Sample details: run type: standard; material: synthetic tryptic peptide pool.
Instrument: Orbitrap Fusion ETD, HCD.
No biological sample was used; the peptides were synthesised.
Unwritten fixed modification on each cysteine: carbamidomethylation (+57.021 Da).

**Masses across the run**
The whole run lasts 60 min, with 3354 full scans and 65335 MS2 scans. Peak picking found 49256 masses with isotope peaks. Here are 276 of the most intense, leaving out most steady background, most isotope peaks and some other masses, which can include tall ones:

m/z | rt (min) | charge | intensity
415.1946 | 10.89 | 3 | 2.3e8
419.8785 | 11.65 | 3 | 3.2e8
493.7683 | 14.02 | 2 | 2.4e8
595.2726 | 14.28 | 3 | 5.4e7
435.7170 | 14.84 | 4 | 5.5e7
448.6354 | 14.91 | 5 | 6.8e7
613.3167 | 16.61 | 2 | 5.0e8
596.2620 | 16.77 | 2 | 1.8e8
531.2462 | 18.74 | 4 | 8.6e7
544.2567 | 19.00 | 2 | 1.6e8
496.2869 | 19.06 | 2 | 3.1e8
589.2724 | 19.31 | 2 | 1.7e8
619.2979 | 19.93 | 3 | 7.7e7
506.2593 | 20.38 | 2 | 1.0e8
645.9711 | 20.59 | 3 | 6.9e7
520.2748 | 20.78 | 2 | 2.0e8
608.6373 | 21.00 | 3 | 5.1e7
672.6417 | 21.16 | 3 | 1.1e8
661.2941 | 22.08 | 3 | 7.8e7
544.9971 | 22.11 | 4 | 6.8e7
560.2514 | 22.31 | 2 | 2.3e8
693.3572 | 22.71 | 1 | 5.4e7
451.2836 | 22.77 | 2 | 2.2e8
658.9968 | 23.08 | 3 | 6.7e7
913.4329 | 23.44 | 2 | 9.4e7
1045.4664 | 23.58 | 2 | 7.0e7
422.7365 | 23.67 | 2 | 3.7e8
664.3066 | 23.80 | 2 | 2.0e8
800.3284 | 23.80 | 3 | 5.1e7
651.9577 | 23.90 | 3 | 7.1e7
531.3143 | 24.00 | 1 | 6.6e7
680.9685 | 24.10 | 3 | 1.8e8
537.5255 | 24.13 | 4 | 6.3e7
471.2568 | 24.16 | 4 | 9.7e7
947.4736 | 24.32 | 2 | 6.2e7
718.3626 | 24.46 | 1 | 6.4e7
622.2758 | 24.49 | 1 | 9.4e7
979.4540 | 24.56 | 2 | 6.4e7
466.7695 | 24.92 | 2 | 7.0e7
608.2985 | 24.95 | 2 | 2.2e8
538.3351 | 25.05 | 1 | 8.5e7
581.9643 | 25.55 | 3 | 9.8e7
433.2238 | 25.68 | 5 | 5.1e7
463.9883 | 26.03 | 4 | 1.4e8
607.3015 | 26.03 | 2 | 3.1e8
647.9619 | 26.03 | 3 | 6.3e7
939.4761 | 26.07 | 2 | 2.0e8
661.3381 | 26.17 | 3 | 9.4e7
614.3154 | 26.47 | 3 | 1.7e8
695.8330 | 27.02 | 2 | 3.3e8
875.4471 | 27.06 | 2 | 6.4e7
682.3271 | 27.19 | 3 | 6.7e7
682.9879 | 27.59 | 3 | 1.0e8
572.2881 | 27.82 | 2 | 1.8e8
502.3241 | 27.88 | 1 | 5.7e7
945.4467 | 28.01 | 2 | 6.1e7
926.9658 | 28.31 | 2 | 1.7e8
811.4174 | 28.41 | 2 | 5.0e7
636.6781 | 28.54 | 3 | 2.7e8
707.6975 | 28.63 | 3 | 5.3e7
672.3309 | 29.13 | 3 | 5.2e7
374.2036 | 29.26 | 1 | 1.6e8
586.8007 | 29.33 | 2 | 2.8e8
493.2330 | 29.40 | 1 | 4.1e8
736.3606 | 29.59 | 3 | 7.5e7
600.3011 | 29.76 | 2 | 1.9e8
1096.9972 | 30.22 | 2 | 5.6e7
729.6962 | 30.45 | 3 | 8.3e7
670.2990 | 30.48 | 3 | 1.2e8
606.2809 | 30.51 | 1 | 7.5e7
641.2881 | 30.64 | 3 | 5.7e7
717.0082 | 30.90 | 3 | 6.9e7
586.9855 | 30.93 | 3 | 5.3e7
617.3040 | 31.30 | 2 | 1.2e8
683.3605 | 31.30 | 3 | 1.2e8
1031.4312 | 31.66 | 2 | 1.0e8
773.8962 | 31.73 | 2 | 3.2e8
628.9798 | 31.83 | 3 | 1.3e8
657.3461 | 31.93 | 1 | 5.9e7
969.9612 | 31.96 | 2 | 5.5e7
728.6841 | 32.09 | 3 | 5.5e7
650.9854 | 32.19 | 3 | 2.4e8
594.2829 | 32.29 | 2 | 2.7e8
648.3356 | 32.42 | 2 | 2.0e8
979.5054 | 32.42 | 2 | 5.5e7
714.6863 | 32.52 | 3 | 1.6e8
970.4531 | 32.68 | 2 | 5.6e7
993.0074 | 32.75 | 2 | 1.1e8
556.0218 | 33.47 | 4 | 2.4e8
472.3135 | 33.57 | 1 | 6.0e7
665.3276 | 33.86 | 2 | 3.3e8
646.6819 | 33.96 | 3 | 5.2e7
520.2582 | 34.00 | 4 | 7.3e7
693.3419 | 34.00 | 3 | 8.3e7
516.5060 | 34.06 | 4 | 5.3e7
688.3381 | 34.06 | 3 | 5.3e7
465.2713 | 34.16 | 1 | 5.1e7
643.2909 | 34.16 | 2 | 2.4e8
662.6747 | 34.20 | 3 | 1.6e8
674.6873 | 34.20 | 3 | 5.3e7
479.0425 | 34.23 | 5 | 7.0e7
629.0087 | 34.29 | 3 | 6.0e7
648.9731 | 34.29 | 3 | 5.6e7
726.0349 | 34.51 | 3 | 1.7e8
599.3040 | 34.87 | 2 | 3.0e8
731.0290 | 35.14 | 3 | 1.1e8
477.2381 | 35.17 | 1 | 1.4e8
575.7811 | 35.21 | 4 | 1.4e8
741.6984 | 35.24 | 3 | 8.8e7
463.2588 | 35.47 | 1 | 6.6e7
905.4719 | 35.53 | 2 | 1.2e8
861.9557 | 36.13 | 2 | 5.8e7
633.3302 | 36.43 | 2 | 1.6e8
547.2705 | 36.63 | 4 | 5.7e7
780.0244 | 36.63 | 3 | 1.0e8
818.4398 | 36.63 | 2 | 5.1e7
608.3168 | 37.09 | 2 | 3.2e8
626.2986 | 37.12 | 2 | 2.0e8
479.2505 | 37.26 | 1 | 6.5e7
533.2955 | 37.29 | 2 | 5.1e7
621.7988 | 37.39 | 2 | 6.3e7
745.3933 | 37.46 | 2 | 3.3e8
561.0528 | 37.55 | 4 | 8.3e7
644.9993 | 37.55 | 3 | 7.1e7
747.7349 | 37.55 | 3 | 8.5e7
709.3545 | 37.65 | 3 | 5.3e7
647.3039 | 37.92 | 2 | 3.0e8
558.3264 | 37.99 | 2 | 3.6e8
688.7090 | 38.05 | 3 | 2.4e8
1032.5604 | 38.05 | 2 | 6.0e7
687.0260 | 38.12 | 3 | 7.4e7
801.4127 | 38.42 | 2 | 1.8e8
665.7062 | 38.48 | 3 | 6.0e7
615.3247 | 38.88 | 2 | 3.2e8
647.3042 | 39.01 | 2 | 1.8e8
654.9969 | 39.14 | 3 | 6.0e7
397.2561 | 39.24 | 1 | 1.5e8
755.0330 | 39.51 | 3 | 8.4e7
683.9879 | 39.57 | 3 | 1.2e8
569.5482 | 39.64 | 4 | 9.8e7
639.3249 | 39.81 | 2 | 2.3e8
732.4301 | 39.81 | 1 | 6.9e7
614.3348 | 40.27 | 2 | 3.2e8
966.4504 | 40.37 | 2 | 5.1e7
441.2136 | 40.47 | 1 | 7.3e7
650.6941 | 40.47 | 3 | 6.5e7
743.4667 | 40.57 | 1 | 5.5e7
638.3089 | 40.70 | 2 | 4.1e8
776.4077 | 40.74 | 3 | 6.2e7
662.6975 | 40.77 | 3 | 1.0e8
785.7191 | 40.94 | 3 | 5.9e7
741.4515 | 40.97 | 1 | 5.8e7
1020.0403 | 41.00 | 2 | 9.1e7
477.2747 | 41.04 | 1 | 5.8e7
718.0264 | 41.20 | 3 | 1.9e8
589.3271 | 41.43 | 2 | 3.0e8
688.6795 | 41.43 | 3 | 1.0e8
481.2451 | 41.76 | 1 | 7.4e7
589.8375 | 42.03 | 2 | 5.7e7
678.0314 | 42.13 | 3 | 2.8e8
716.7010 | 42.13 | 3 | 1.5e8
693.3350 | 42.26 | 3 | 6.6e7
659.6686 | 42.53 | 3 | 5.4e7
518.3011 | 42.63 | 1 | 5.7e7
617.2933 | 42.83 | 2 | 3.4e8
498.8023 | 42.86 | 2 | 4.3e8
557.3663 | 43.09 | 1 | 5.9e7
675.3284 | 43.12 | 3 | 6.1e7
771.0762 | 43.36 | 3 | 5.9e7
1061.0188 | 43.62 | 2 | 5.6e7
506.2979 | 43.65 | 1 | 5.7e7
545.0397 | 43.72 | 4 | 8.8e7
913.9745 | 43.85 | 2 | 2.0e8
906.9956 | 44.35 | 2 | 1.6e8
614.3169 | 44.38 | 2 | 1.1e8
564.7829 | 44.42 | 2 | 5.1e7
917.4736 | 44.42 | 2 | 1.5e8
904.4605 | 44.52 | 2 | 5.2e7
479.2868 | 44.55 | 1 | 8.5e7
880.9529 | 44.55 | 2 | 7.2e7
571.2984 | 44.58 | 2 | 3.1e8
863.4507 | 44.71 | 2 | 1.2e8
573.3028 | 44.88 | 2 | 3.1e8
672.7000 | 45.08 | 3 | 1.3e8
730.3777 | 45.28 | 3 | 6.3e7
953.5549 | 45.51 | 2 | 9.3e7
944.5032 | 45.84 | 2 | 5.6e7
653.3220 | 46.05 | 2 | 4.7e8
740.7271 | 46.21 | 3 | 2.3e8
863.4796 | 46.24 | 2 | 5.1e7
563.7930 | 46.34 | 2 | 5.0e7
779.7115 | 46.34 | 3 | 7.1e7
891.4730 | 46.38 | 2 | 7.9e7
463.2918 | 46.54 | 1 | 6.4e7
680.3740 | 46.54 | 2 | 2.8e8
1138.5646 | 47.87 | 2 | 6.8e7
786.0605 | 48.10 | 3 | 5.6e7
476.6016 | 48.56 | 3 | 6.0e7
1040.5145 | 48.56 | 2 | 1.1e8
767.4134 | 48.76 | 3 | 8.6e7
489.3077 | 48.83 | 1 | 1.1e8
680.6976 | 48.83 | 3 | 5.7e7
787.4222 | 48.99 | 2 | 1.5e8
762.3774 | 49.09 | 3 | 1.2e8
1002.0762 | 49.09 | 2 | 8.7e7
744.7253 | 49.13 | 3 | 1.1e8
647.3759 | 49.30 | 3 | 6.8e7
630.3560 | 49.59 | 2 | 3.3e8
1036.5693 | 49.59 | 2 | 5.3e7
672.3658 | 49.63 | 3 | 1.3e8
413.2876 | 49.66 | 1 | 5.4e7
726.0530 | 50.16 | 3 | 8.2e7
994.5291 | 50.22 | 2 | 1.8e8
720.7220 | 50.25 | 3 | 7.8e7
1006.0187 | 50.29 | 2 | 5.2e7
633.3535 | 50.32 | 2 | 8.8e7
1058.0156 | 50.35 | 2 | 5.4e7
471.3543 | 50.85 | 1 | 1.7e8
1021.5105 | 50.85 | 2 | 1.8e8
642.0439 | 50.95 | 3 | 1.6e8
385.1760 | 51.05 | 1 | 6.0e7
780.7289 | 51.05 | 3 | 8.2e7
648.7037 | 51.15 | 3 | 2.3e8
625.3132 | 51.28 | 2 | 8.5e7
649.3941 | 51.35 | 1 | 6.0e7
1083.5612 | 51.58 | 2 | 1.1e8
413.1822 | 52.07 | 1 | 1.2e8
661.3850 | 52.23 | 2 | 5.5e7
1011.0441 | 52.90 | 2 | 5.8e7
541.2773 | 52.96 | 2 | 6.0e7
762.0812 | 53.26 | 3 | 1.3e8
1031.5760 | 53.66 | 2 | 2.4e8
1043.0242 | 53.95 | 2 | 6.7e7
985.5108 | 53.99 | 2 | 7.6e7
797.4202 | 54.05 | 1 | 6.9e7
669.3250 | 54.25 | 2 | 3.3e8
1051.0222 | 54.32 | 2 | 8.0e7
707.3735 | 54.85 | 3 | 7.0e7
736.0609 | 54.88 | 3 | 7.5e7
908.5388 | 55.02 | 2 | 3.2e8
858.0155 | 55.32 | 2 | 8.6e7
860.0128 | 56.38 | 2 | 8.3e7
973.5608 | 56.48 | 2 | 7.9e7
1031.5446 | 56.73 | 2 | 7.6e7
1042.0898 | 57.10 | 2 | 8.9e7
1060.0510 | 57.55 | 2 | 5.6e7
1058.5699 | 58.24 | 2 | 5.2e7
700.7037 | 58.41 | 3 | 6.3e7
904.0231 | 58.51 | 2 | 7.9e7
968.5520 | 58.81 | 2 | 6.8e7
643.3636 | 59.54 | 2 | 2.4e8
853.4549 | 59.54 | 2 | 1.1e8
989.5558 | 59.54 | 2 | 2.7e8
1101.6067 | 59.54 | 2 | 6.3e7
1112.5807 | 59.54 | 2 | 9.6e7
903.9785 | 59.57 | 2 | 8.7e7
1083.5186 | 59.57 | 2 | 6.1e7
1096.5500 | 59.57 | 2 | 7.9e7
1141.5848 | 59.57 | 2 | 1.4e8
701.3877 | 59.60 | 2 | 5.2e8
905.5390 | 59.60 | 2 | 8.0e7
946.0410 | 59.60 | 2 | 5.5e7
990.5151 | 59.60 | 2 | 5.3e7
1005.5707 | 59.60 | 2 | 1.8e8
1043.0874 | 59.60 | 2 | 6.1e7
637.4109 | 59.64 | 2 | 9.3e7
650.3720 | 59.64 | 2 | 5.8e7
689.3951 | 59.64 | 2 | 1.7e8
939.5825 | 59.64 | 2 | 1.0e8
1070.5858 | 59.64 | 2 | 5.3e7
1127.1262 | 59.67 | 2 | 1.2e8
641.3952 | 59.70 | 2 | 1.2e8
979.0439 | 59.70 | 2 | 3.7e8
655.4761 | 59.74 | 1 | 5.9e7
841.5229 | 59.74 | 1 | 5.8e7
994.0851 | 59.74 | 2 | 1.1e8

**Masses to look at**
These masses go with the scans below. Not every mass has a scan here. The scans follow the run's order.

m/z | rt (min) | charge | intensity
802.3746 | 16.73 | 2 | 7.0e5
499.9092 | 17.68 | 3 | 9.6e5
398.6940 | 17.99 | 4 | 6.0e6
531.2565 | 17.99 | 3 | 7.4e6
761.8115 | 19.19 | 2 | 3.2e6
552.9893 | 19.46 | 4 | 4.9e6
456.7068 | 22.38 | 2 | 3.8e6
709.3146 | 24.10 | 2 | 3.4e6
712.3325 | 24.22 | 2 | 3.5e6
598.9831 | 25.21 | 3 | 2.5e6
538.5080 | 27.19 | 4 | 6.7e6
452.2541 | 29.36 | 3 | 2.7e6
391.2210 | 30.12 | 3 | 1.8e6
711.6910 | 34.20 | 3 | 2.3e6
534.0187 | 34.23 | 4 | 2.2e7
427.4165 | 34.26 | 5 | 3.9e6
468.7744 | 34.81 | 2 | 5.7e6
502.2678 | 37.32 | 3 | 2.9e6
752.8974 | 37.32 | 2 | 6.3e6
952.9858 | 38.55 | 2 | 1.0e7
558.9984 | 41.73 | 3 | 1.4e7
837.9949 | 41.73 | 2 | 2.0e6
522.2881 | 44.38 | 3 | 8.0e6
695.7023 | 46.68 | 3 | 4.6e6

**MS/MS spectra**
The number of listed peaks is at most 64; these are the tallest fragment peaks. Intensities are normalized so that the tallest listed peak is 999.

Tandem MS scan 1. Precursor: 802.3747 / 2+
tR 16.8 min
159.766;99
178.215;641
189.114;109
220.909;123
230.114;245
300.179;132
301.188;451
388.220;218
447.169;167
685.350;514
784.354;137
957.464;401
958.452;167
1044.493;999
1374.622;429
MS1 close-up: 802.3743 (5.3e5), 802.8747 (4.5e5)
Peaks accounted for:
  301.19 y3
  388.22 y4
  685.35 y7
  957.46 y11
  1044.49 y12
  1374.62 y15
  230.11 b2
  447.17 b4
  958.45 y11 isotope
Putative peptide: TQGCLSGGGTPAESPGK, 90%

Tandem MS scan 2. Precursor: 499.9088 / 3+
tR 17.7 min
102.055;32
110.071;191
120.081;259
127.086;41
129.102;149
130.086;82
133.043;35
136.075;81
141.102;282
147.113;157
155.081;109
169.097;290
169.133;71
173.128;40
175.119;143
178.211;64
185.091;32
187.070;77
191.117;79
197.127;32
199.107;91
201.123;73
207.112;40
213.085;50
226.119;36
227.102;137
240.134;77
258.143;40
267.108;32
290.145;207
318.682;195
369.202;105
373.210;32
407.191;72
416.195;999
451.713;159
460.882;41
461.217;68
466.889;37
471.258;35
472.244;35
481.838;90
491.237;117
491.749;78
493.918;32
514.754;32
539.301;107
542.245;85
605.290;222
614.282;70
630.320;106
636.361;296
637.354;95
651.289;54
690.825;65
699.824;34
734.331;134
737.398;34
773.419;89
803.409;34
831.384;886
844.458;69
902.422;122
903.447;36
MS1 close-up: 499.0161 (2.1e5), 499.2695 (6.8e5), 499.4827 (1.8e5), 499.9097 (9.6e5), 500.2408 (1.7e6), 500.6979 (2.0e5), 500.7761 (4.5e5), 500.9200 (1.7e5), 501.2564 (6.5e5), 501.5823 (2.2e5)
Peaks accounted for:
  175.12 y1
  369.20 y3
  539.30 y5
  636.36 y6
  318.68 y6++
  737.40 y7
  514.75 y10++
  651.29 y13++
  699.82 y14++
  466.89 y14+++
  197.13 b2
  614.28 b7
  690.83 y14-H2O++
  169.13 a2
  493.92 prec-H2O+++
  110.07 imm H
  637.35 y6 isotope
Putative peptide: VPDSASGM[Oxidation]TPGLGHR, 99%

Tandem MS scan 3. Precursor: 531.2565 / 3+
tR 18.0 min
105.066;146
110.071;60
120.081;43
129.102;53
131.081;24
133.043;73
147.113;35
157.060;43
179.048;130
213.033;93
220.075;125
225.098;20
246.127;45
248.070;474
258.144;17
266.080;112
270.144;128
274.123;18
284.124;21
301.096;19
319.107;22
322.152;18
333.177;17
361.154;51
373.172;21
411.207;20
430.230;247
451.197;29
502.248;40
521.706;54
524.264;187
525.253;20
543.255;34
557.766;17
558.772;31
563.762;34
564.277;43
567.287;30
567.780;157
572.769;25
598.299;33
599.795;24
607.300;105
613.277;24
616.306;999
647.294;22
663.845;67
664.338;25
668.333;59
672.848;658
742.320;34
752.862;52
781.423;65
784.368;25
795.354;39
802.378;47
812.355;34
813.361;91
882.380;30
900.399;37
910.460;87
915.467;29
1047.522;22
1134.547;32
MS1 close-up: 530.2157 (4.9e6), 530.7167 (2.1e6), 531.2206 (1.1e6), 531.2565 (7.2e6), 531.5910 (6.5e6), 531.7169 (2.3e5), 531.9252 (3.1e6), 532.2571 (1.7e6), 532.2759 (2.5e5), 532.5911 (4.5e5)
Peaks accounted for:
  147.11 y1
  333.18 y3
  430.23 y4
  567.29 y5
  668.33 y6
  781.42 y7
  910.46 y8
  1047.52 y9
  524.26 y9++
  1134.55 y10
  567.78 y10++
  616.31 y11++
  411.21 y11+++
  672.85 y12++
  752.86 y13++
  502.25 y13+++
  248.07 b2
  361.15 b3
  129.10 y1-H2O
  258.14 y2-H2O
  558.77 y10-H2O++
  607.30 y11-H2O++
  663.85 y12-H2O++
  664.34 y12-NH3++
  572.77 b10-H2O++
  220.08 a2
  525.25 prec-H2O+++
  225.10 internal-SH
  246.13 internal-CL-CO
  274.12 internal-CL
  284.12 internal-PGE
  322.15 internal-PSH
  451.20 internal-PSHE
  564.28 internal-PSHEL
  110.07 imm H
  133.04 imm C(cam)
Putative peptide: SCLPSHELTHPGEK, 99%

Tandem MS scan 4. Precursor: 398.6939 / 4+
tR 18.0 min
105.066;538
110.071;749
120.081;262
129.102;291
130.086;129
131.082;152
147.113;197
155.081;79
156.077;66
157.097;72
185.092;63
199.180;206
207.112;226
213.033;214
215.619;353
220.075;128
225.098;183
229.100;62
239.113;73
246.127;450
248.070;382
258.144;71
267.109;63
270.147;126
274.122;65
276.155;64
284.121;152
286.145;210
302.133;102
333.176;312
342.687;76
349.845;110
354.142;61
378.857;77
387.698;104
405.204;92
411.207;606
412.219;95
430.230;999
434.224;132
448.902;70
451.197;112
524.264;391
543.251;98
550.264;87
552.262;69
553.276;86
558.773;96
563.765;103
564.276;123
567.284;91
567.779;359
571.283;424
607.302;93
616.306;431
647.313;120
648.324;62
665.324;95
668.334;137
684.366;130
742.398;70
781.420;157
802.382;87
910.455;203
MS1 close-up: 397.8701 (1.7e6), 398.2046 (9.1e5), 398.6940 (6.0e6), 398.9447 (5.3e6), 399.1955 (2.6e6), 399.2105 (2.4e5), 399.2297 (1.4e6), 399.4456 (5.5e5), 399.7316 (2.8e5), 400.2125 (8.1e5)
Same neutral mass as scan 3, in a different charge state and at about the same time. Shared peaks include scan 3's y5, y6, y7, y8, y9++, y10++, y11++ and y11+++.
Peaks accounted for:
  147.11 y1
  276.16 y2
  333.18 y3
  430.23 y4
  215.62 y4++
  567.28 y5
  668.33 y6
  781.42 y7
  910.46 y8
  524.26 y9++
  349.85 y9+++
  567.78 y10++
  378.86 y10+++
  616.31 y11++
  411.21 y11+++
  448.90 y12+++
  248.07 b2
  129.10 y1-H2O
  130.09 y1-NH3
  258.14 y2-H2O
  412.22 y4-H2O
  550.26 y5-NH3
  558.77 y10-H2O++
  607.30 y11-H2O++
  220.08 a2
  155.08 internal-PG
  157.10 internal-PS-CO
  185.09 internal-PS
  225.10 internal-SH
  239.11 internal-TH
  246.13 internal-CL-CO
  267.11 internal-HE
  274.12 internal-CL
  284.12 internal-PGE
  354.14 internal-SHE
  451.20 internal-PSHE
  564.28 internal-PSHEL
  665.32 internal-PSHELT
  110.07 imm H
Putative peptide: SCLPSHELTHPGEK, 99%

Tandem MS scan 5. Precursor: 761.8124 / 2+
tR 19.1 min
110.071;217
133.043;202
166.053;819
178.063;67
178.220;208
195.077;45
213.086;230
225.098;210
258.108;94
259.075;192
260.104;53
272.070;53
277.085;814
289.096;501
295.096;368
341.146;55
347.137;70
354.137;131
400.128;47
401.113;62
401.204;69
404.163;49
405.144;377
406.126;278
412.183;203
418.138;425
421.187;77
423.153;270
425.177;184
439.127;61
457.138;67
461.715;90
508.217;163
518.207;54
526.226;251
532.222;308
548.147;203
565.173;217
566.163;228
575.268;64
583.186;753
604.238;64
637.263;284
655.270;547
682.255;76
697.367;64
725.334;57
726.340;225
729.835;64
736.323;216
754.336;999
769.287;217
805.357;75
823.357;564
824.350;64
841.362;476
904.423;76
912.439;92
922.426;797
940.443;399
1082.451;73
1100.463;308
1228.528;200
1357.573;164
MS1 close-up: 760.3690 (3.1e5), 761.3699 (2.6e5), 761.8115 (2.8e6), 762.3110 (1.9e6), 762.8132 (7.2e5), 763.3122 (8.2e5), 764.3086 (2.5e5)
Peaks accounted for:
  166.05 y1
  295.10 y2
  423.15 y3
  583.19 y4
  682.26 y5
  769.29 y6
  225.10 b2
  354.14 b3
  425.18 b4
  526.23 b5
  655.27 b6
  754.34 b7
  841.36 b8
  421.19 b8++
  940.44 b9
  1100.46 b10
  1228.53 b11
  1357.57 b12
  277.09 y2-H2O
  405.14 y3-H2O
  406.13 y3-NH3
  565.17 y4-H2O
  566.16 y4-NH3
  508.22 b5-H2O
  637.26 b6-H2O
  736.32 b7-H2O
  823.36 b8-H2O
  412.18 b8-H2O++
  922.43 b9-H2O
  461.72 b9-H2O++
  1082.45 b10-H2O
  726.34 a7
  912.44 a9
  258.11 internal-QE
  260.10 internal-VC
  289.10 internal-CQ
  347.14 internal-SVC
  400.13 internal-CQE-H2O
  401.20 internal-ATEV
  418.14 internal-CQE
  110.07 imm H
  133.04 imm C(cam)
  824.35 b8-H2O isotope
Putative peptide: HSEATEVSVCQEM[Oxidation], 99%

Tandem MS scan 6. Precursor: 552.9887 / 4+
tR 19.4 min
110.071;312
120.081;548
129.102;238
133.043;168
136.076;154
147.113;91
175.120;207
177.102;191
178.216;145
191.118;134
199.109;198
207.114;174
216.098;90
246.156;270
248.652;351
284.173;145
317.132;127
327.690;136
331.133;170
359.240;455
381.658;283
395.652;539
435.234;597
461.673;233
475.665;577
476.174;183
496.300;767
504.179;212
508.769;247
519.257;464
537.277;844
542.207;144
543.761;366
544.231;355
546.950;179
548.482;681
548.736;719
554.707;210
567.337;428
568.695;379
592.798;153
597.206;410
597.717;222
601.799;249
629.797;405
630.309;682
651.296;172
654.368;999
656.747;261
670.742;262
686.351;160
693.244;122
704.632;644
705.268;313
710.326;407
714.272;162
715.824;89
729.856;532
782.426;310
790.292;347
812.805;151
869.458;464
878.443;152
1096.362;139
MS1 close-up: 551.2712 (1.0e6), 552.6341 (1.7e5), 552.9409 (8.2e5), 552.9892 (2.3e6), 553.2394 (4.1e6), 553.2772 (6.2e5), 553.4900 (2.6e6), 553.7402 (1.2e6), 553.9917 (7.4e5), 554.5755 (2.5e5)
Peaks accounted for:
  175.12 y1
  246.16 y2
  359.24 y3
  496.30 y4
  248.65 y4++
  567.34 y5
  284.17 y5++
  654.37 y6
  327.69 y6++
  782.43 y7
  869.46 y8
  435.23 y8++
  508.77 y9++
  537.28 y10++
  601.80 y11++
  630.31 y12++
  710.33 y13++
  651.30 y17+++
  704.63 y18+++
  331.13 b5++
  790.29 b6
  395.65 b6++
  475.67 b7++
  504.18 b8++
  568.70 b9++
  597.21 b10++
  670.74 b11++
  592.80 y11-H2O++
  812.81 b14-H2O++
  548.48 prec-H2O++++
  548.74 prec-NH3++++
  216.10 internal-SQ
  110.07 imm H
  120.08 imm F
  133.04 imm C(cam)
  476.17 b7++ isotope
  597.72 b10++ isotope
Putative peptide: PCRCSECGEGFSQSAHLAR, 99%

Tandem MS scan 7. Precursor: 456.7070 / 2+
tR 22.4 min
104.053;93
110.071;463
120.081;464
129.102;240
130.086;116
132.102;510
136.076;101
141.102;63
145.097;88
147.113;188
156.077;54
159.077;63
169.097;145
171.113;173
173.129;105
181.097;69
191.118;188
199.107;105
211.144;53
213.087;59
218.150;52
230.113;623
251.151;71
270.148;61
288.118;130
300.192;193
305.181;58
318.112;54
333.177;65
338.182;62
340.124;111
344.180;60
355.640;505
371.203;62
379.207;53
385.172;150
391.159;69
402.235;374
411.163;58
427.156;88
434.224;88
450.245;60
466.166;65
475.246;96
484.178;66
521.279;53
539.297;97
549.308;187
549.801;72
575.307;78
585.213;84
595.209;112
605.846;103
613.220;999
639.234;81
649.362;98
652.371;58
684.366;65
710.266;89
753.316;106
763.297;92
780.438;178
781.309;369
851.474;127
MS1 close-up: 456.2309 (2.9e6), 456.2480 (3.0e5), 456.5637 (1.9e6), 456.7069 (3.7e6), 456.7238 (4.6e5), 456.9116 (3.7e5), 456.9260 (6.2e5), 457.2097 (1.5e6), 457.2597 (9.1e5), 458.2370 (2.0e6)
Peaks accounted for:
  132.10 y1
  300.19 y3
  340.12 b3
  427.16 b4
  484.18 b5
  613.22 b6
  355.64 b7++
  781.31 b8
  391.16 b8++
  466.17 b5-H2O
  595.21 b6-H2O
  763.30 b8-H2O
  753.32 a8
  411.16 internal-HSGE
  110.07 imm H
Putative peptide: DSHSGEPAL, 99%

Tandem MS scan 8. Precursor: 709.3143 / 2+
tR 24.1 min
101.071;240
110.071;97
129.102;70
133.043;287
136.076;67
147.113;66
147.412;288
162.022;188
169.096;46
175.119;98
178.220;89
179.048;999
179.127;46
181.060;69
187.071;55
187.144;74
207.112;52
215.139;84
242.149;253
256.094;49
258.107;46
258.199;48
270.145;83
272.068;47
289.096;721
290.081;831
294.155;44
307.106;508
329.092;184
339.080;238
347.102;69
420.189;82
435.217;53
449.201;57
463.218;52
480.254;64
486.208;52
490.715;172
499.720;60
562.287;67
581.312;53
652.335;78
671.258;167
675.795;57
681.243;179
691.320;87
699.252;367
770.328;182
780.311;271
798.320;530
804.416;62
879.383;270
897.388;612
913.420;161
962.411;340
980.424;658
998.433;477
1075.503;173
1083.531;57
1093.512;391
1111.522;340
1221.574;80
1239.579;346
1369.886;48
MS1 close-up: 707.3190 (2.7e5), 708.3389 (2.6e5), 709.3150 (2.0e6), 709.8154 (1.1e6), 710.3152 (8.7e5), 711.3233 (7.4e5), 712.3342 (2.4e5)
Peaks accounted for:
  179.05 y1
  307.11 y2
  420.19 y3
  187.07 b2
  347.10 b3
  699.25 b7
  798.32 b8
  897.39 b9
  449.20 b9++
  998.43 b10
  499.72 b10++
  1111.52 b11
  1239.58 b12
  289.10 y2-H2O
  290.08 y2-NH3
  329.09 b3-H2O
  681.24 b7-H2O
  780.31 b8-H2O
  879.38 b9-H2O
  980.42 b10-H2O
  490.72 b10-H2O++
  1093.51 b11-H2O
  1221.57 b12-H2O
  671.26 a7
  770.33 a8
  1083.53 a11
  187.14 internal-TL-CO
  215.14 internal-TL
  242.15 internal-LQ
  294.16 internal-GHV
  101.07 imm Q
  110.07 imm H
  133.04 imm C(cam)
Putative peptide: EGCASGHVVTLQC, 99%

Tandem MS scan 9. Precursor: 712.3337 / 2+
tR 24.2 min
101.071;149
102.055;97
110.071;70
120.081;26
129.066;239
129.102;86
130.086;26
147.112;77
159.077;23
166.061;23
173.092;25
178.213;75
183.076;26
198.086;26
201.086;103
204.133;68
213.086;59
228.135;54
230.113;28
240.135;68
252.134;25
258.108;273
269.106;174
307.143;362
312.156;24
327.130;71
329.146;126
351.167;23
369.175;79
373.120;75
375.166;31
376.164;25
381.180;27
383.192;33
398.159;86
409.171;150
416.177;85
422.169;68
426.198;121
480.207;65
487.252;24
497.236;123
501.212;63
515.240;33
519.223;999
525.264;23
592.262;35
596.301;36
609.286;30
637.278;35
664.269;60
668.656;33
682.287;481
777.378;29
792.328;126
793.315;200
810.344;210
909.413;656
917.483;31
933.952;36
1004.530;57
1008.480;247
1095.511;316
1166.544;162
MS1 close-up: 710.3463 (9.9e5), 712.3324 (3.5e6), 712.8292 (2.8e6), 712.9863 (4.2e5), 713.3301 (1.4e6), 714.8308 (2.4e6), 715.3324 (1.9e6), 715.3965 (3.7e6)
Peaks accounted for:
  147.11 y1
  307.14 y2
  422.17 y3
  519.22 y4
  682.29 y5
  810.34 y6
  909.41 y7
  1008.48 y8
  1095.51 y9
  1166.54 y10
  258.11 b2
  329.15 b3
  416.18 b4
  515.24 b5
  129.10 y1-H2O
  130.09 y1-NH3
  501.21 y4-H2O
  664.27 y5-H2O
  792.33 y6-H2O
  793.32 y6-NH3
  497.24 b5-H2O
  596.30 b6-H2O
  101.07 a1
  230.11 a2
  487.25 a5
  159.08 internal-AS
  173.09 internal-EA-CO
  183.08 internal-EA-H2O
  201.09 internal-EA
  213.09 internal-PD
  228.14 internal-VQ
  373.12 internal-PDC
  102.06 imm E
Putative peptide: QEASVVQYPDCK, 99%

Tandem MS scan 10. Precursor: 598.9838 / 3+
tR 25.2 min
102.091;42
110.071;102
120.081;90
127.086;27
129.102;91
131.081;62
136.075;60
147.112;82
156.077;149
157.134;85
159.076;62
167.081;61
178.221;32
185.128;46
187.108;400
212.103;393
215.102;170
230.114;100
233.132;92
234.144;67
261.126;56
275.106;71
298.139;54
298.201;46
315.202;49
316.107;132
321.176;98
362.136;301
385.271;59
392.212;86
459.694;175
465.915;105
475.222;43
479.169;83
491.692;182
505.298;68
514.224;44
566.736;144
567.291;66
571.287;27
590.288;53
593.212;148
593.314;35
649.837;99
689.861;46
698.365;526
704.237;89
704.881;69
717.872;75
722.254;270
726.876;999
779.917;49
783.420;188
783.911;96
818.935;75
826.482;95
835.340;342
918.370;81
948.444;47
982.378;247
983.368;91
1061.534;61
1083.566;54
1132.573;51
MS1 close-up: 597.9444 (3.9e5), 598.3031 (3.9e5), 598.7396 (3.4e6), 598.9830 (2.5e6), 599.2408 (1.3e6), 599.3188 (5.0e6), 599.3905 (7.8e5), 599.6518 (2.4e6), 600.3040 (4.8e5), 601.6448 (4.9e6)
Peaks accounted for:
  147.11 y1
  234.14 y2
  321.18 y3
  392.21 y4
  505.30 y5
  826.48 y8
  1083.57 y10
  649.84 y12++
  698.37 y13++
  726.88 y14++
  783.42 y15++
  818.94 y16++
  159.08 b2
  230.11 b3
  129.10 y1-H2O
  717.87 y14-H2O++
  212.10 b3-H2O
  131.08 a2
  593.31 prec-NH3+++
  157.13 internal-AL-CO
  185.13 internal-AL
  110.07 imm H
  783.91 y15++ isotope
Putative peptide: ASALGPSQEQHAILASSK, 99%

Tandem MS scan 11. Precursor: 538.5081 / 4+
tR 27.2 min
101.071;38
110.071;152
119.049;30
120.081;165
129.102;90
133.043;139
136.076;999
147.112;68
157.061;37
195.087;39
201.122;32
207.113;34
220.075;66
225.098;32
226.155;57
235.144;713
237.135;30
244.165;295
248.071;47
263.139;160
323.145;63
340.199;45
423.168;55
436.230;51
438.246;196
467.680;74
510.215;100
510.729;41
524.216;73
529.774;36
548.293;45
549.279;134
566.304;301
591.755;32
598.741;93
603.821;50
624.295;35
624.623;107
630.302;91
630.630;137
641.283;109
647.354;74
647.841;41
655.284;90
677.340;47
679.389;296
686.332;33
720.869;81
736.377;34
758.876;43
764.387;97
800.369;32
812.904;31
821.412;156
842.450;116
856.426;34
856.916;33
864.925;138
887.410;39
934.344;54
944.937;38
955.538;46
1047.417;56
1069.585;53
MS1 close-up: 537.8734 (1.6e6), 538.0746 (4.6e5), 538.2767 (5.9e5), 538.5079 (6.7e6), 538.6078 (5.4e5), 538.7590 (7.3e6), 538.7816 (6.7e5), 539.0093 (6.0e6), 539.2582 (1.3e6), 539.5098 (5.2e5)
Peaks accounted for:
  147.11 y1
  244.17 y2
  438.25 y4
  566.30 y5
  679.39 y6
  340.20 y6++
  842.45 y7
  955.54 y8
  1069.59 y9
  603.82 y10++
  720.87 y12++
  764.39 y13++
  821.41 y14++
  864.93 y15++
  944.94 y16++
  630.30 y16+++
  263.14 b2
  423.17 b3
  598.74 b10++
  655.28 b11++
  129.10 y1-H2O
  226.16 y2-H2O
  549.28 y5-NH3
  812.90 y14-NH3++
  235.14 a2
  195.09 internal-GH
  220.08 internal-CS-CO
  225.10 internal-SH
  248.07 internal-CS
  323.15 internal-QGH
  436.23 internal-LQGH
  101.07 imm Q
  110.07 imm H
  120.08 imm F
  133.04 imm C(cam)
  136.08 imm Y
  630.63 y16+++ isotope
Putative peptide: YVCSNSFSHNLYLQGHPK, 99%

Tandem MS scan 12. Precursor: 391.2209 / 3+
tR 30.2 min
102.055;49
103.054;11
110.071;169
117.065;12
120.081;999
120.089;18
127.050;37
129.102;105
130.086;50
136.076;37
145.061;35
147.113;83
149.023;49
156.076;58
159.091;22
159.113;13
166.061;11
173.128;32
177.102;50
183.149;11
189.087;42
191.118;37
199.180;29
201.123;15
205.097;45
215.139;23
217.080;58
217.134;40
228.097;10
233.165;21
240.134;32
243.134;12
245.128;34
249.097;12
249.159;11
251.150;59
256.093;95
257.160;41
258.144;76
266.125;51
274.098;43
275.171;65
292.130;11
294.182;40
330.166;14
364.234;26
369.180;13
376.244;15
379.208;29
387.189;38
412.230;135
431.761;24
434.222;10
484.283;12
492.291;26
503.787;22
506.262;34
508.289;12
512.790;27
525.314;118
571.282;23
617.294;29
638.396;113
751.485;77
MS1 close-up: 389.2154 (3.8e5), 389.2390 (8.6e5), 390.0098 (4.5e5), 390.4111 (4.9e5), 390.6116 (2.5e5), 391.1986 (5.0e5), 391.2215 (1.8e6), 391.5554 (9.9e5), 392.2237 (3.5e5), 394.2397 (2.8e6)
Peaks accounted for: nothing assigned
Putative peptide: no confident match

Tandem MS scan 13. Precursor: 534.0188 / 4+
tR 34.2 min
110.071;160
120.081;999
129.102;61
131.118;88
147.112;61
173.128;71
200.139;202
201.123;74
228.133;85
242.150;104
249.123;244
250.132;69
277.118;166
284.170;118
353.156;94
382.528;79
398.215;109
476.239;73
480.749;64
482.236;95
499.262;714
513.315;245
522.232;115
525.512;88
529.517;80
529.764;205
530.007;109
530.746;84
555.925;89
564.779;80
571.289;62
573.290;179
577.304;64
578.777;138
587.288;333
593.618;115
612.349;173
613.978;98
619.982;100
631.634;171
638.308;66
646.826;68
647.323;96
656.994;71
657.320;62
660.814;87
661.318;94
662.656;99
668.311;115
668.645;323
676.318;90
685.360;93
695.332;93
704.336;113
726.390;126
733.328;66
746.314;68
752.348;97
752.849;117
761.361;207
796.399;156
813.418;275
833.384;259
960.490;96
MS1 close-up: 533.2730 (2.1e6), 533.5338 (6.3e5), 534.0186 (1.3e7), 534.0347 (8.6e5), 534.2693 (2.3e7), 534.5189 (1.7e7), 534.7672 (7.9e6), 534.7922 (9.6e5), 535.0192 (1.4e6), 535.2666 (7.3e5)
Peaks accounted for:
  147.11 y1
  284.17 y2
  398.22 y3
  499.26 y4
  250.13 y4++
  612.35 y5
  726.39 y6
  813.42 y7
  960.49 y8
  480.75 y8++
  277.12 b2
  530.75 b9++
  587.29 b10++
  660.81 b11++
  704.34 b12++
  761.36 b13++
  129.10 y1-H2O
  482.24 y4-NH3
  796.40 y7-NH3
  522.23 b9-NH3++
  578.78 b10-NH3++
  695.33 b12-H2O++
  752.35 b13-H2O++
  752.85 b13-NH3++
  249.12 a2
  529.52 prec-H2O++++
  529.76 prec-NH3++++
  200.14 internal-KA
  228.13 internal-NL
  353.16 internal-TNH
  110.07 imm H
  120.08 imm F
  530.01 prec-NH3++++ isotope
  661.32 b11++ isotope
Putative peptide: FEEHGKAFNLFSNITNHK, 99%

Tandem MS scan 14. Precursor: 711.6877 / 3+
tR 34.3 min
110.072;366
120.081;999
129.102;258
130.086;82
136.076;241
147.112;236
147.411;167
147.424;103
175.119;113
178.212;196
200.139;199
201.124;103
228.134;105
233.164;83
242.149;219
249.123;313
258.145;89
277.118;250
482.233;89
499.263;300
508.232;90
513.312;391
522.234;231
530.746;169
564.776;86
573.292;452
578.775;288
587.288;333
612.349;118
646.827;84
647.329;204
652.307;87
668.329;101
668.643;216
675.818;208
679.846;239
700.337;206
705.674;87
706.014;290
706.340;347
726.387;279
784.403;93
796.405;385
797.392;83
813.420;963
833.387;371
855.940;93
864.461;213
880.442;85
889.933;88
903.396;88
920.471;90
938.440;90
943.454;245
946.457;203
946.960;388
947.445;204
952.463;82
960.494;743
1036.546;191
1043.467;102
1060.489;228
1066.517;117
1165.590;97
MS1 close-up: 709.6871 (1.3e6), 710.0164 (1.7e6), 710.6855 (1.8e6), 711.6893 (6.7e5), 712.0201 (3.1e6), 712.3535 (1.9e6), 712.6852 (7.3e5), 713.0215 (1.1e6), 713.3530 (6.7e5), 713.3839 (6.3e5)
The same neutral mass as scan 13, at another charge and at about the same time. Shared peaks include that scan's b9++, b10++, y1, y4, y5, y6, y7 and y8.
Peaks accounted for:
  147.11 y1
  499.26 y4
  612.35 y5
  726.39 y6
  813.42 y7
  960.49 y8
  864.46 y15++
  277.12 b2
  946.46 b8
  1060.49 b9
  530.75 b9++
  587.29 b10++
  129.10 y1-H2O
  130.09 y1-NH3
  482.23 y4-NH3
  796.41 y7-NH3
  943.45 y8-NH3
  855.94 y15-NH3++
  920.47 y16-NH3++
  1043.47 b9-NH3
  522.23 b9-NH3++
  578.78 b10-NH3++
  652.31 b11-NH3++
  249.12 a2
  705.67 prec-H2O+++
  706.01 prec-NH3+++
  200.14 internal-KA
  228.13 internal-NL
  110.07 imm H
  120.08 imm F
  706.34 prec-NH3+++ isotope
  947.45 b8 isotope
Putative peptide: FEEHGKAFNLFSNITNHK, 99%

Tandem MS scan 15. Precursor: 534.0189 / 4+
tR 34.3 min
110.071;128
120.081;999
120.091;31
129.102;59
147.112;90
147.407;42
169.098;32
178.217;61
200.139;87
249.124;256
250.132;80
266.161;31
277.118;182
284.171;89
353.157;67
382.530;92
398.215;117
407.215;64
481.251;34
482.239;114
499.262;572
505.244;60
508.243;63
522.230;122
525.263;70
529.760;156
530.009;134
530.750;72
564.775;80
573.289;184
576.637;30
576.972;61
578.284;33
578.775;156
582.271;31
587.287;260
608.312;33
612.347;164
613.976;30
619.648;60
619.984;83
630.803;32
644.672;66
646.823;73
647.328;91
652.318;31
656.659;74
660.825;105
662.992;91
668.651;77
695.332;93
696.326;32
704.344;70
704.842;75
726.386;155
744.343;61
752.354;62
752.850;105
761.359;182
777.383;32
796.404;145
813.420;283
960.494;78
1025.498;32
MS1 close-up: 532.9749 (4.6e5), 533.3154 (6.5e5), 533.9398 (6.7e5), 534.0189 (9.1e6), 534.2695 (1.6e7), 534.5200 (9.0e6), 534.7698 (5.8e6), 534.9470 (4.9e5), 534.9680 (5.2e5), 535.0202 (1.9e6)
Same precursor as scan 13 and at about the same time. Recurring here: that scan's y2, y3, y4, y4++, y5, y6, y7 and y8.
Peaks accounted for:
  147.11 y1
  284.17 y2
  398.22 y3
  499.26 y4
  250.13 y4++
  612.35 y5
  726.39 y6
  813.42 y7
  407.22 y7++
  960.49 y8
  576.64 y15+++
  619.65 y16+++
  277.12 b2
  530.75 b9++
  587.29 b10++
  660.83 b11++
  704.34 b12++
  761.36 b13++
  662.99 b17+++
  129.10 y1-H2O
  266.16 y2-H2O
  481.25 y4-H2O
  482.24 y4-NH3
  796.40 y7-NH3
  522.23 b9-NH3++
  578.28 b10-H2O++
  578.78 b10-NH3++
  652.32 b11-NH3++
  695.33 b12-H2O++
  752.35 b13-H2O++
  752.85 b13-NH3++
  249.12 a2
  529.76 prec-NH3++++
  200.14 internal-KA
  353.16 internal-TNH
  110.07 imm H
  120.08 imm F
  530.01 prec-NH3++++ isotope
  576.97 y15+++ isotope
  619.98 y16+++ isotope
  704.84 b12++ isotope
Putative peptide: FEEHGKAFNLFSNITNHK, 99%

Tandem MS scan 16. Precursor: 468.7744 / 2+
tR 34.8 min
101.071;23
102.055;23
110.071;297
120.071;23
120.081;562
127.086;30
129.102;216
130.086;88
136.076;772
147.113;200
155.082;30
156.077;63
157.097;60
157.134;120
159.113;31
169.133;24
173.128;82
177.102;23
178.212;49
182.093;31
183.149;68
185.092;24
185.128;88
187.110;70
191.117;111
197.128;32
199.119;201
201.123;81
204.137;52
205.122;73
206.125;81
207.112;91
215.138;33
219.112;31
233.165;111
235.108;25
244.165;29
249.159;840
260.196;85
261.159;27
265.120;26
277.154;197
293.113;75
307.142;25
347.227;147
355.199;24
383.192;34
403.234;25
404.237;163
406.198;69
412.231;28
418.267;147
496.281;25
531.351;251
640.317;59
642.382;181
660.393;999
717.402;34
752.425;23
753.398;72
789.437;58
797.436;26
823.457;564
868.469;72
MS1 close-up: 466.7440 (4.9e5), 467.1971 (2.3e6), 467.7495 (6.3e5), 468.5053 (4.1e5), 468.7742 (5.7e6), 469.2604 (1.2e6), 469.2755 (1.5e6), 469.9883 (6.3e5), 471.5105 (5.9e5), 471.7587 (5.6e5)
Peaks accounted for:
  147.11 y1
  260.20 y2
  347.23 y3
  418.27 y4
  531.35 y5
  660.39 y6
  823.46 y7
  412.23 y7++
  277.15 b2
  406.20 b3
  129.10 y1-H2O
  130.09 y1-NH3
  201.12 y4-NH3++
  642.38 y6-H2O
  249.16 a2
  157.13 internal-LA-CO
  185.13 internal-LA
  265.12 internal-YE-CO
  293.11 internal-YE
  102.06 imm E
  136.08 imm Y
Putative peptide: LYELASLK, 99%

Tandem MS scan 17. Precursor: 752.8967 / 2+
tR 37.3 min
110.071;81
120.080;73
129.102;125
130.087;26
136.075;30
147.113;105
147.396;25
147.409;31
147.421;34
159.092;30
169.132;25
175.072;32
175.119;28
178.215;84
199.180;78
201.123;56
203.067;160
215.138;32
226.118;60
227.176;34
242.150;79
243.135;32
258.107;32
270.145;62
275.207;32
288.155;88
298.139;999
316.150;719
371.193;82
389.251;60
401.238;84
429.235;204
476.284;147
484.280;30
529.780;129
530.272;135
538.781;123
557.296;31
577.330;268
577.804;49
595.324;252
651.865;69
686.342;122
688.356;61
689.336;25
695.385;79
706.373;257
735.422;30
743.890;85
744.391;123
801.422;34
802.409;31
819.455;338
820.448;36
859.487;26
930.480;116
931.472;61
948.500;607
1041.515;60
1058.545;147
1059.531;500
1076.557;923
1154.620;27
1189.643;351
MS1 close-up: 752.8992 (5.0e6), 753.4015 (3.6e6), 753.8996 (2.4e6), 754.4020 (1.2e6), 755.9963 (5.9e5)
Peaks accounted for:
  147.11 y1
  275.21 y2
  389.25 y3
  476.28 y4
  577.33 y5
  706.37 y6
  819.46 y7
  948.50 y8
  1076.56 y9
  538.78 y9++
  1189.64 y10
  595.32 y10++
  651.87 y11++
  695.39 y12++
  203.07 b2
  316.15 b3
  429.24 b4
  557.30 b5
  686.34 b6
  129.10 y1-H2O
  130.09 y1-NH3
  688.36 y6-H2O
  930.48 y8-H2O
  931.47 y8-NH3
  1058.55 y9-H2O
  1059.53 y9-NH3
  529.78 y9-H2O++
  530.27 y9-NH3++
  298.14 b3-H2O
  175.07 a2
  288.16 a3
  401.24 a4
  743.89 prec-H2O++
  744.39 prec-NH3++
  199.18 internal-LI-CO
  201.12 internal-SL
  215.14 internal-EL-CO
  227.18 internal-LI
  242.15 internal-IQ
  243.14 internal-EL
  258.11 internal-QE
  371.19 internal-IQE
  484.28 internal-LIQE
  820.45 y7 isotope
Putative peptide: DSLIQELETSNKK, 99%

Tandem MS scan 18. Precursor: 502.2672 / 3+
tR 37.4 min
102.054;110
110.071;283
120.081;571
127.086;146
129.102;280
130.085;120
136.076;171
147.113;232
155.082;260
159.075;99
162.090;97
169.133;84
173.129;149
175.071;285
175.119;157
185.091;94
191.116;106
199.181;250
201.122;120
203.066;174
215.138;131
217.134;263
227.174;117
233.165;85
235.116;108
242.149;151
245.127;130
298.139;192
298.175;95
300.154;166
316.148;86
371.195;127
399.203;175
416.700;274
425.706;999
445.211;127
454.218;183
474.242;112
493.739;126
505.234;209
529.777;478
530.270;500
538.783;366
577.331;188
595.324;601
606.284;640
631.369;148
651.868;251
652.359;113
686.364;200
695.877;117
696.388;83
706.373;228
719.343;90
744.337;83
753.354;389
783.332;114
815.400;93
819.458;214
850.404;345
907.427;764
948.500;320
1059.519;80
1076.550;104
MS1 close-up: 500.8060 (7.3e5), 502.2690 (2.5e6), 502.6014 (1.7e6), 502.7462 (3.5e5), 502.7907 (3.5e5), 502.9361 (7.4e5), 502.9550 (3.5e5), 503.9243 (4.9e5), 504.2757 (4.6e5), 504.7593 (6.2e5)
The same neutral mass as scan 17, at another charge and at about the same time. The peaks in common include scan 17's y5, y6, y7, y8, y9, y9++, y10++ and y11++.
Peaks accounted for:
  147.11 y1
  577.33 y5
  706.37 y6
  819.46 y7
  948.50 y8
  1076.55 y9
  538.78 y9++
  595.32 y10++
  651.87 y11++
  203.07 b2
  316.15 b3
  129.10 y1-H2O
  130.09 y1-NH3
  529.78 y9-H2O++
  530.27 y9-NH3++
  298.14 b3-H2O
  175.07 a2
  371.20 internal-IQE
  102.05 imm E
  652.36 y11++ isotope
Putative peptide: DSLIQELETSNKK, 99%

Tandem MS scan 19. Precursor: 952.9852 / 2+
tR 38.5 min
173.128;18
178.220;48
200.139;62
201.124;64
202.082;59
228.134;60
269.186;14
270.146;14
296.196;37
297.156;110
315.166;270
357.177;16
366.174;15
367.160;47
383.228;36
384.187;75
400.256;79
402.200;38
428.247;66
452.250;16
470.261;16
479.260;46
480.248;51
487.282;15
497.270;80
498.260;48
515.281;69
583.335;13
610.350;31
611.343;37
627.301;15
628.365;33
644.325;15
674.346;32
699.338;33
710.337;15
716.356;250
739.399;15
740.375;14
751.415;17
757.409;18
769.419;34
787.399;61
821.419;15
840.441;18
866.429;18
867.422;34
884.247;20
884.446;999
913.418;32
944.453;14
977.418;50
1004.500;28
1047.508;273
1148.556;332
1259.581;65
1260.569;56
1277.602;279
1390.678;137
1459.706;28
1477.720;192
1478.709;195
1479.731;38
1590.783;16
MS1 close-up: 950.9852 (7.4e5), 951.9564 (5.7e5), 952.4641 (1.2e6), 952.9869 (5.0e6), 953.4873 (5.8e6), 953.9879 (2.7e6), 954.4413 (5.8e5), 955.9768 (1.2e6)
Peaks accounted for:
  716.36 y6
  787.40 y7
  884.45 y8
  1047.51 y9
  1148.56 y10
  1277.60 y11
  1390.68 y12
  1477.72 y13
  1590.78 y14
  201.12 b2
  315.17 b3
  428.25 b4
  515.28 b5
  628.37 b6
  757.41 b7
  699.34 y6-NH3
  866.43 y8-H2O
  867.42 y8-NH3
  1259.58 y11-H2O
  1260.57 y11-NH3
  1459.71 y13-H2O
  297.16 b3-H2O
  497.27 b5-H2O
  498.26 b5-NH3
  610.35 b6-H2O
  611.34 b6-NH3
  739.40 b7-H2O
  740.38 b7-NH3
  840.44 b8-H2O
  1004.50 b9-NH3
  173.13 a2
  400.26 a4
  487.28 a5
  200.14 internal-NL-CO
  202.08 internal-SN
  228.13 internal-NL
  402.20 internal-SNLS
  1478.71 y13 isotope
  1479.73 y13 2nd isotope
Putative peptide: LSNLSLETYPAPRESLD, 99%

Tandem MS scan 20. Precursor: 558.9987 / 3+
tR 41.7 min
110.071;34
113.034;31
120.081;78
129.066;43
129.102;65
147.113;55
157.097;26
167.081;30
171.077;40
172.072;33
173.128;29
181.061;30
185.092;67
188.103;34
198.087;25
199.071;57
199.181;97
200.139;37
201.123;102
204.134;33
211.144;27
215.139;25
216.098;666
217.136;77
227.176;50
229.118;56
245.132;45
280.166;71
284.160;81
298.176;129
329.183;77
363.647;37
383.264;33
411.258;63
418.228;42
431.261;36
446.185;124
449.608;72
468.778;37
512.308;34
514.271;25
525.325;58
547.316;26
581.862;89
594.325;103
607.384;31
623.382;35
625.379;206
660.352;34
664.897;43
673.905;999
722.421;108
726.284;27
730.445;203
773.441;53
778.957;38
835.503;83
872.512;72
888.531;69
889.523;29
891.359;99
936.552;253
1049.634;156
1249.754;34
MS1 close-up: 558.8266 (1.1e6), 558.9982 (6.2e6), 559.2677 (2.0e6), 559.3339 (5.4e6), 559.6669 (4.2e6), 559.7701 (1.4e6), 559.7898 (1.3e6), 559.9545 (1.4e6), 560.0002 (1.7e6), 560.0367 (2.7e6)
Peaks accounted for:
  147.11 y1
  431.26 y4
  594.33 y5
  722.42 y6
  835.50 y7
  936.55 y8
  468.78 y8++
  1049.63 y9
  525.33 y9++
  581.86 y10++
  1249.75 y11
  625.38 y11++
  673.91 y12++
  449.61 y12+++
  215.14 b2
  329.18 b3
  129.10 y1-H2O
  664.90 y12-H2O++
  778.96 y14-NH3++
  157.10 internal-PS-CO
  167.08 internal-PS-H2O
  172.07 internal-GN
  173.13 internal-SI-CO
  185.09 internal-PS
  199.18 internal-II-CO
  201.12 internal-SI
  227.18 internal-II
  280.17 internal-PSI-H2O
  298.18 internal-PSI
  411.26 internal-PSII
  512.31 internal-PSIIT
Putative peptide: TINPSIITLKYGNLK, 99%

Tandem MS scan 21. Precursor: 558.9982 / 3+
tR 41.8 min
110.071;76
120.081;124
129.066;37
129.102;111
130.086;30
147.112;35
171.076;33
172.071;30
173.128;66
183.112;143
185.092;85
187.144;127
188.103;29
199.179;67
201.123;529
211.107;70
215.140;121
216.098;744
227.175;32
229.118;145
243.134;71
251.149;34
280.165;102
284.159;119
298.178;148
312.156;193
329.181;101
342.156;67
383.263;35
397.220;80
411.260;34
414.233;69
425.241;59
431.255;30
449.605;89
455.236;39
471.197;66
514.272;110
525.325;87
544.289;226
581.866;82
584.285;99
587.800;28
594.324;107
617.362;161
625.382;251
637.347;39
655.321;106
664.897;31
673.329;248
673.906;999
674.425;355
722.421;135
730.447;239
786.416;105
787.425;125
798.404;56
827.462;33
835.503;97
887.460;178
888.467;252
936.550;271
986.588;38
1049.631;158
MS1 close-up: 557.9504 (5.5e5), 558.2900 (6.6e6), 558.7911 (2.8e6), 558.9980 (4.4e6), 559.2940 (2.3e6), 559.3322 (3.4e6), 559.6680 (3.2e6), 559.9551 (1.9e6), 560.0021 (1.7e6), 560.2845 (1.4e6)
The same precursor as scan 20 and at about the same time. Recurring here: scan 20's y7, y8, y9, y9++, y10++, y11++, y12++ and y12+++.
Peaks accounted for:
  147.11 y1
  431.26 y4
  594.32 y5
  722.42 y6
  835.50 y7
  936.55 y8
  1049.63 y9
  525.33 y9++
  581.87 y10++
  625.38 y11++
  673.91 y12++
  449.61 y12+++
  215.14 b2
  329.18 b3
  129.10 y1-H2O
  130.09 y1-NH3
  414.23 y4-NH3
  664.90 y12-H2O++
  312.16 b3-NH3
  187.14 a2
  280.17 internal-PSI-H2O
  298.18 internal-PSI
  411.26 internal-PSII
Putative peptide: TINPSIITLKYGNLK, 99%

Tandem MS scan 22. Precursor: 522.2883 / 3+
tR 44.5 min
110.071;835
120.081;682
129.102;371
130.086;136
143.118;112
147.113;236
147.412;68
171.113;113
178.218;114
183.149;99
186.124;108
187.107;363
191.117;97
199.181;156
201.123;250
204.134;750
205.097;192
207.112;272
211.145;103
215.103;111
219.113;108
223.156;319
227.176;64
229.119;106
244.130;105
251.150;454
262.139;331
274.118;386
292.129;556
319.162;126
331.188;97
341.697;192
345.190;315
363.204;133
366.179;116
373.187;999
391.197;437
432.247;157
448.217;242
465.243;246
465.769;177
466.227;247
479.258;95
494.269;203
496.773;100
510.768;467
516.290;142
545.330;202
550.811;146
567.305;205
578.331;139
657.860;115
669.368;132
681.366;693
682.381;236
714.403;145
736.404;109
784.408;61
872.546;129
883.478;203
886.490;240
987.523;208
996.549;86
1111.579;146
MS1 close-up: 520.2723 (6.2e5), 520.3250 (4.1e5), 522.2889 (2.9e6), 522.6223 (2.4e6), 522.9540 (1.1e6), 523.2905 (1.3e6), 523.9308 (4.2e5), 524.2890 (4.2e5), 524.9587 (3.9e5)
Peaks accounted for:
  147.11 y1
  204.13 y2
  319.16 y3
  432.25 y4
  545.33 y5
  682.38 y6
  341.70 y6++
  886.49 y8
  987.52 y9
  494.27 y9++
  550.81 y10++
  657.86 y12++
  714.40 y13++
  251.15 b2
  366.18 b3
  465.24 b4
  578.33 b5
  736.40 b7
  883.48 b8
  510.77 b9++
  567.31 b10++
  681.37 b12++
  129.10 y1-H2O
  130.09 y1-NH3
  186.12 y2-H2O
  187.11 y2-NH3
  331.19 b6-H2O++
  223.16 a2
  516.29 prec-H2O+++
  199.18 internal-LL-CO
  201.12 internal-LD-CO
  205.10 internal-GF
  215.10 internal-DV
  227.18 internal-LL
  229.12 internal-LD
  479.26 internal-HLLD
  110.07 imm H
  120.08 imm F
Putative peptide: HLDVLTGFHLLDGK, 99%

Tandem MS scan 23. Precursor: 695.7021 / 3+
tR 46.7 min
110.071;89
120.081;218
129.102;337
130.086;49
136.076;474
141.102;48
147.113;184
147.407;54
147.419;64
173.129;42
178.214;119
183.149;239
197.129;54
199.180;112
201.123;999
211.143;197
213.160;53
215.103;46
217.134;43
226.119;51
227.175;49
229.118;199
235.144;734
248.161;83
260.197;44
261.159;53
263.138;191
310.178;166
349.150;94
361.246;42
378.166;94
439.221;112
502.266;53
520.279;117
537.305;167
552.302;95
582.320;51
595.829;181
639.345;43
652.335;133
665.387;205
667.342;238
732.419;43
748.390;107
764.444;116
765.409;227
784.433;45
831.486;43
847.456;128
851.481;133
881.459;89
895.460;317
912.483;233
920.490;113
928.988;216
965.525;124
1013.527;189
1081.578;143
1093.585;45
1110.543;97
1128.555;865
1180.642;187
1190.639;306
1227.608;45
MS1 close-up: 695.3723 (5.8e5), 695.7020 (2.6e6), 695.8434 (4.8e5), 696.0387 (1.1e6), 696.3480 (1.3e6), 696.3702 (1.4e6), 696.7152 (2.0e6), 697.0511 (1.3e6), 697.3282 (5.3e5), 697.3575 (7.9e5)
Peaks accounted for:
  147.11 y1
  310.18 y2
  439.22 y3
  552.30 y4
  665.39 y5
  764.44 y6
  851.48 y7
  965.53 y8
  1093.59 y9
  1190.64 y10
  595.83 y10++
  847.46 y14++
  928.99 y15++
  229.12 b2
  748.39 b6
  895.46 b7
  129.10 y1-H2O
  130.09 y1-NH3
  920.49 y15-NH3++
  652.34 b11-H2O++
  201.12 a2
  199.18 internal-II-CO
  213.16 internal-VI
  226.12 internal-PQ
  227.18 internal-II
  261.16 internal-LF
  520.28 internal-IYDK
  639.35 internal-PQNSVI
  120.08 imm F
  136.08 imm Y
Putative peptide: DIYDKLFPQNSVIIEYK, 99%

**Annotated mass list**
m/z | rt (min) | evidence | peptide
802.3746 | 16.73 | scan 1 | TQGCLSGGGTPAESPGK
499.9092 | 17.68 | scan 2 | VPDSASGM[Oxidation]TPGLGHR
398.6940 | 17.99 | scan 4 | SCLPSHELTHPGEK
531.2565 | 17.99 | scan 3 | SCLPSHELTHPGEK
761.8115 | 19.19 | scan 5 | HSEATEVSVCQEM[Oxidation]
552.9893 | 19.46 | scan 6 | PCRCSECGEGFSQSAHLAR
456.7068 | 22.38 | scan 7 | DSHSGEPAL
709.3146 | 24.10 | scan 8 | EGCASGHVVTLQC
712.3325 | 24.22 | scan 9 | QEASVVQYPDCK
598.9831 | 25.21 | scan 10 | ASALGPSQEQHAILASSK
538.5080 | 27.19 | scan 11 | YVCSNSFSHNLYLQGHPK
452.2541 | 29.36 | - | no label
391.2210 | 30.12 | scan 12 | no label
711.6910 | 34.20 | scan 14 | FEEHGKAFNLFSNITNHK
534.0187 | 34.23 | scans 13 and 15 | FEEHGKAFNLFSNITNHK
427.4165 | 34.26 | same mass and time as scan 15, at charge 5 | FEEHGKAFNLFSNITNHK
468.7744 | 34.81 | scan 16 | LYELASLK
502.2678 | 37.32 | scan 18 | DSLIQELETSNKK
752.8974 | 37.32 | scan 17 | DSLIQELETSNKK
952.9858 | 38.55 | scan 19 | LSNLSLETYPAPRESLD
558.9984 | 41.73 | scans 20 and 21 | TINPSIITLKYGNLK
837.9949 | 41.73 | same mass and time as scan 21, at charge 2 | TINPSIITLKYGNLK
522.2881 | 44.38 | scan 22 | HLDVLTGFHLLDGK
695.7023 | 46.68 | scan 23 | DIYDKLFPQNSVIIEYK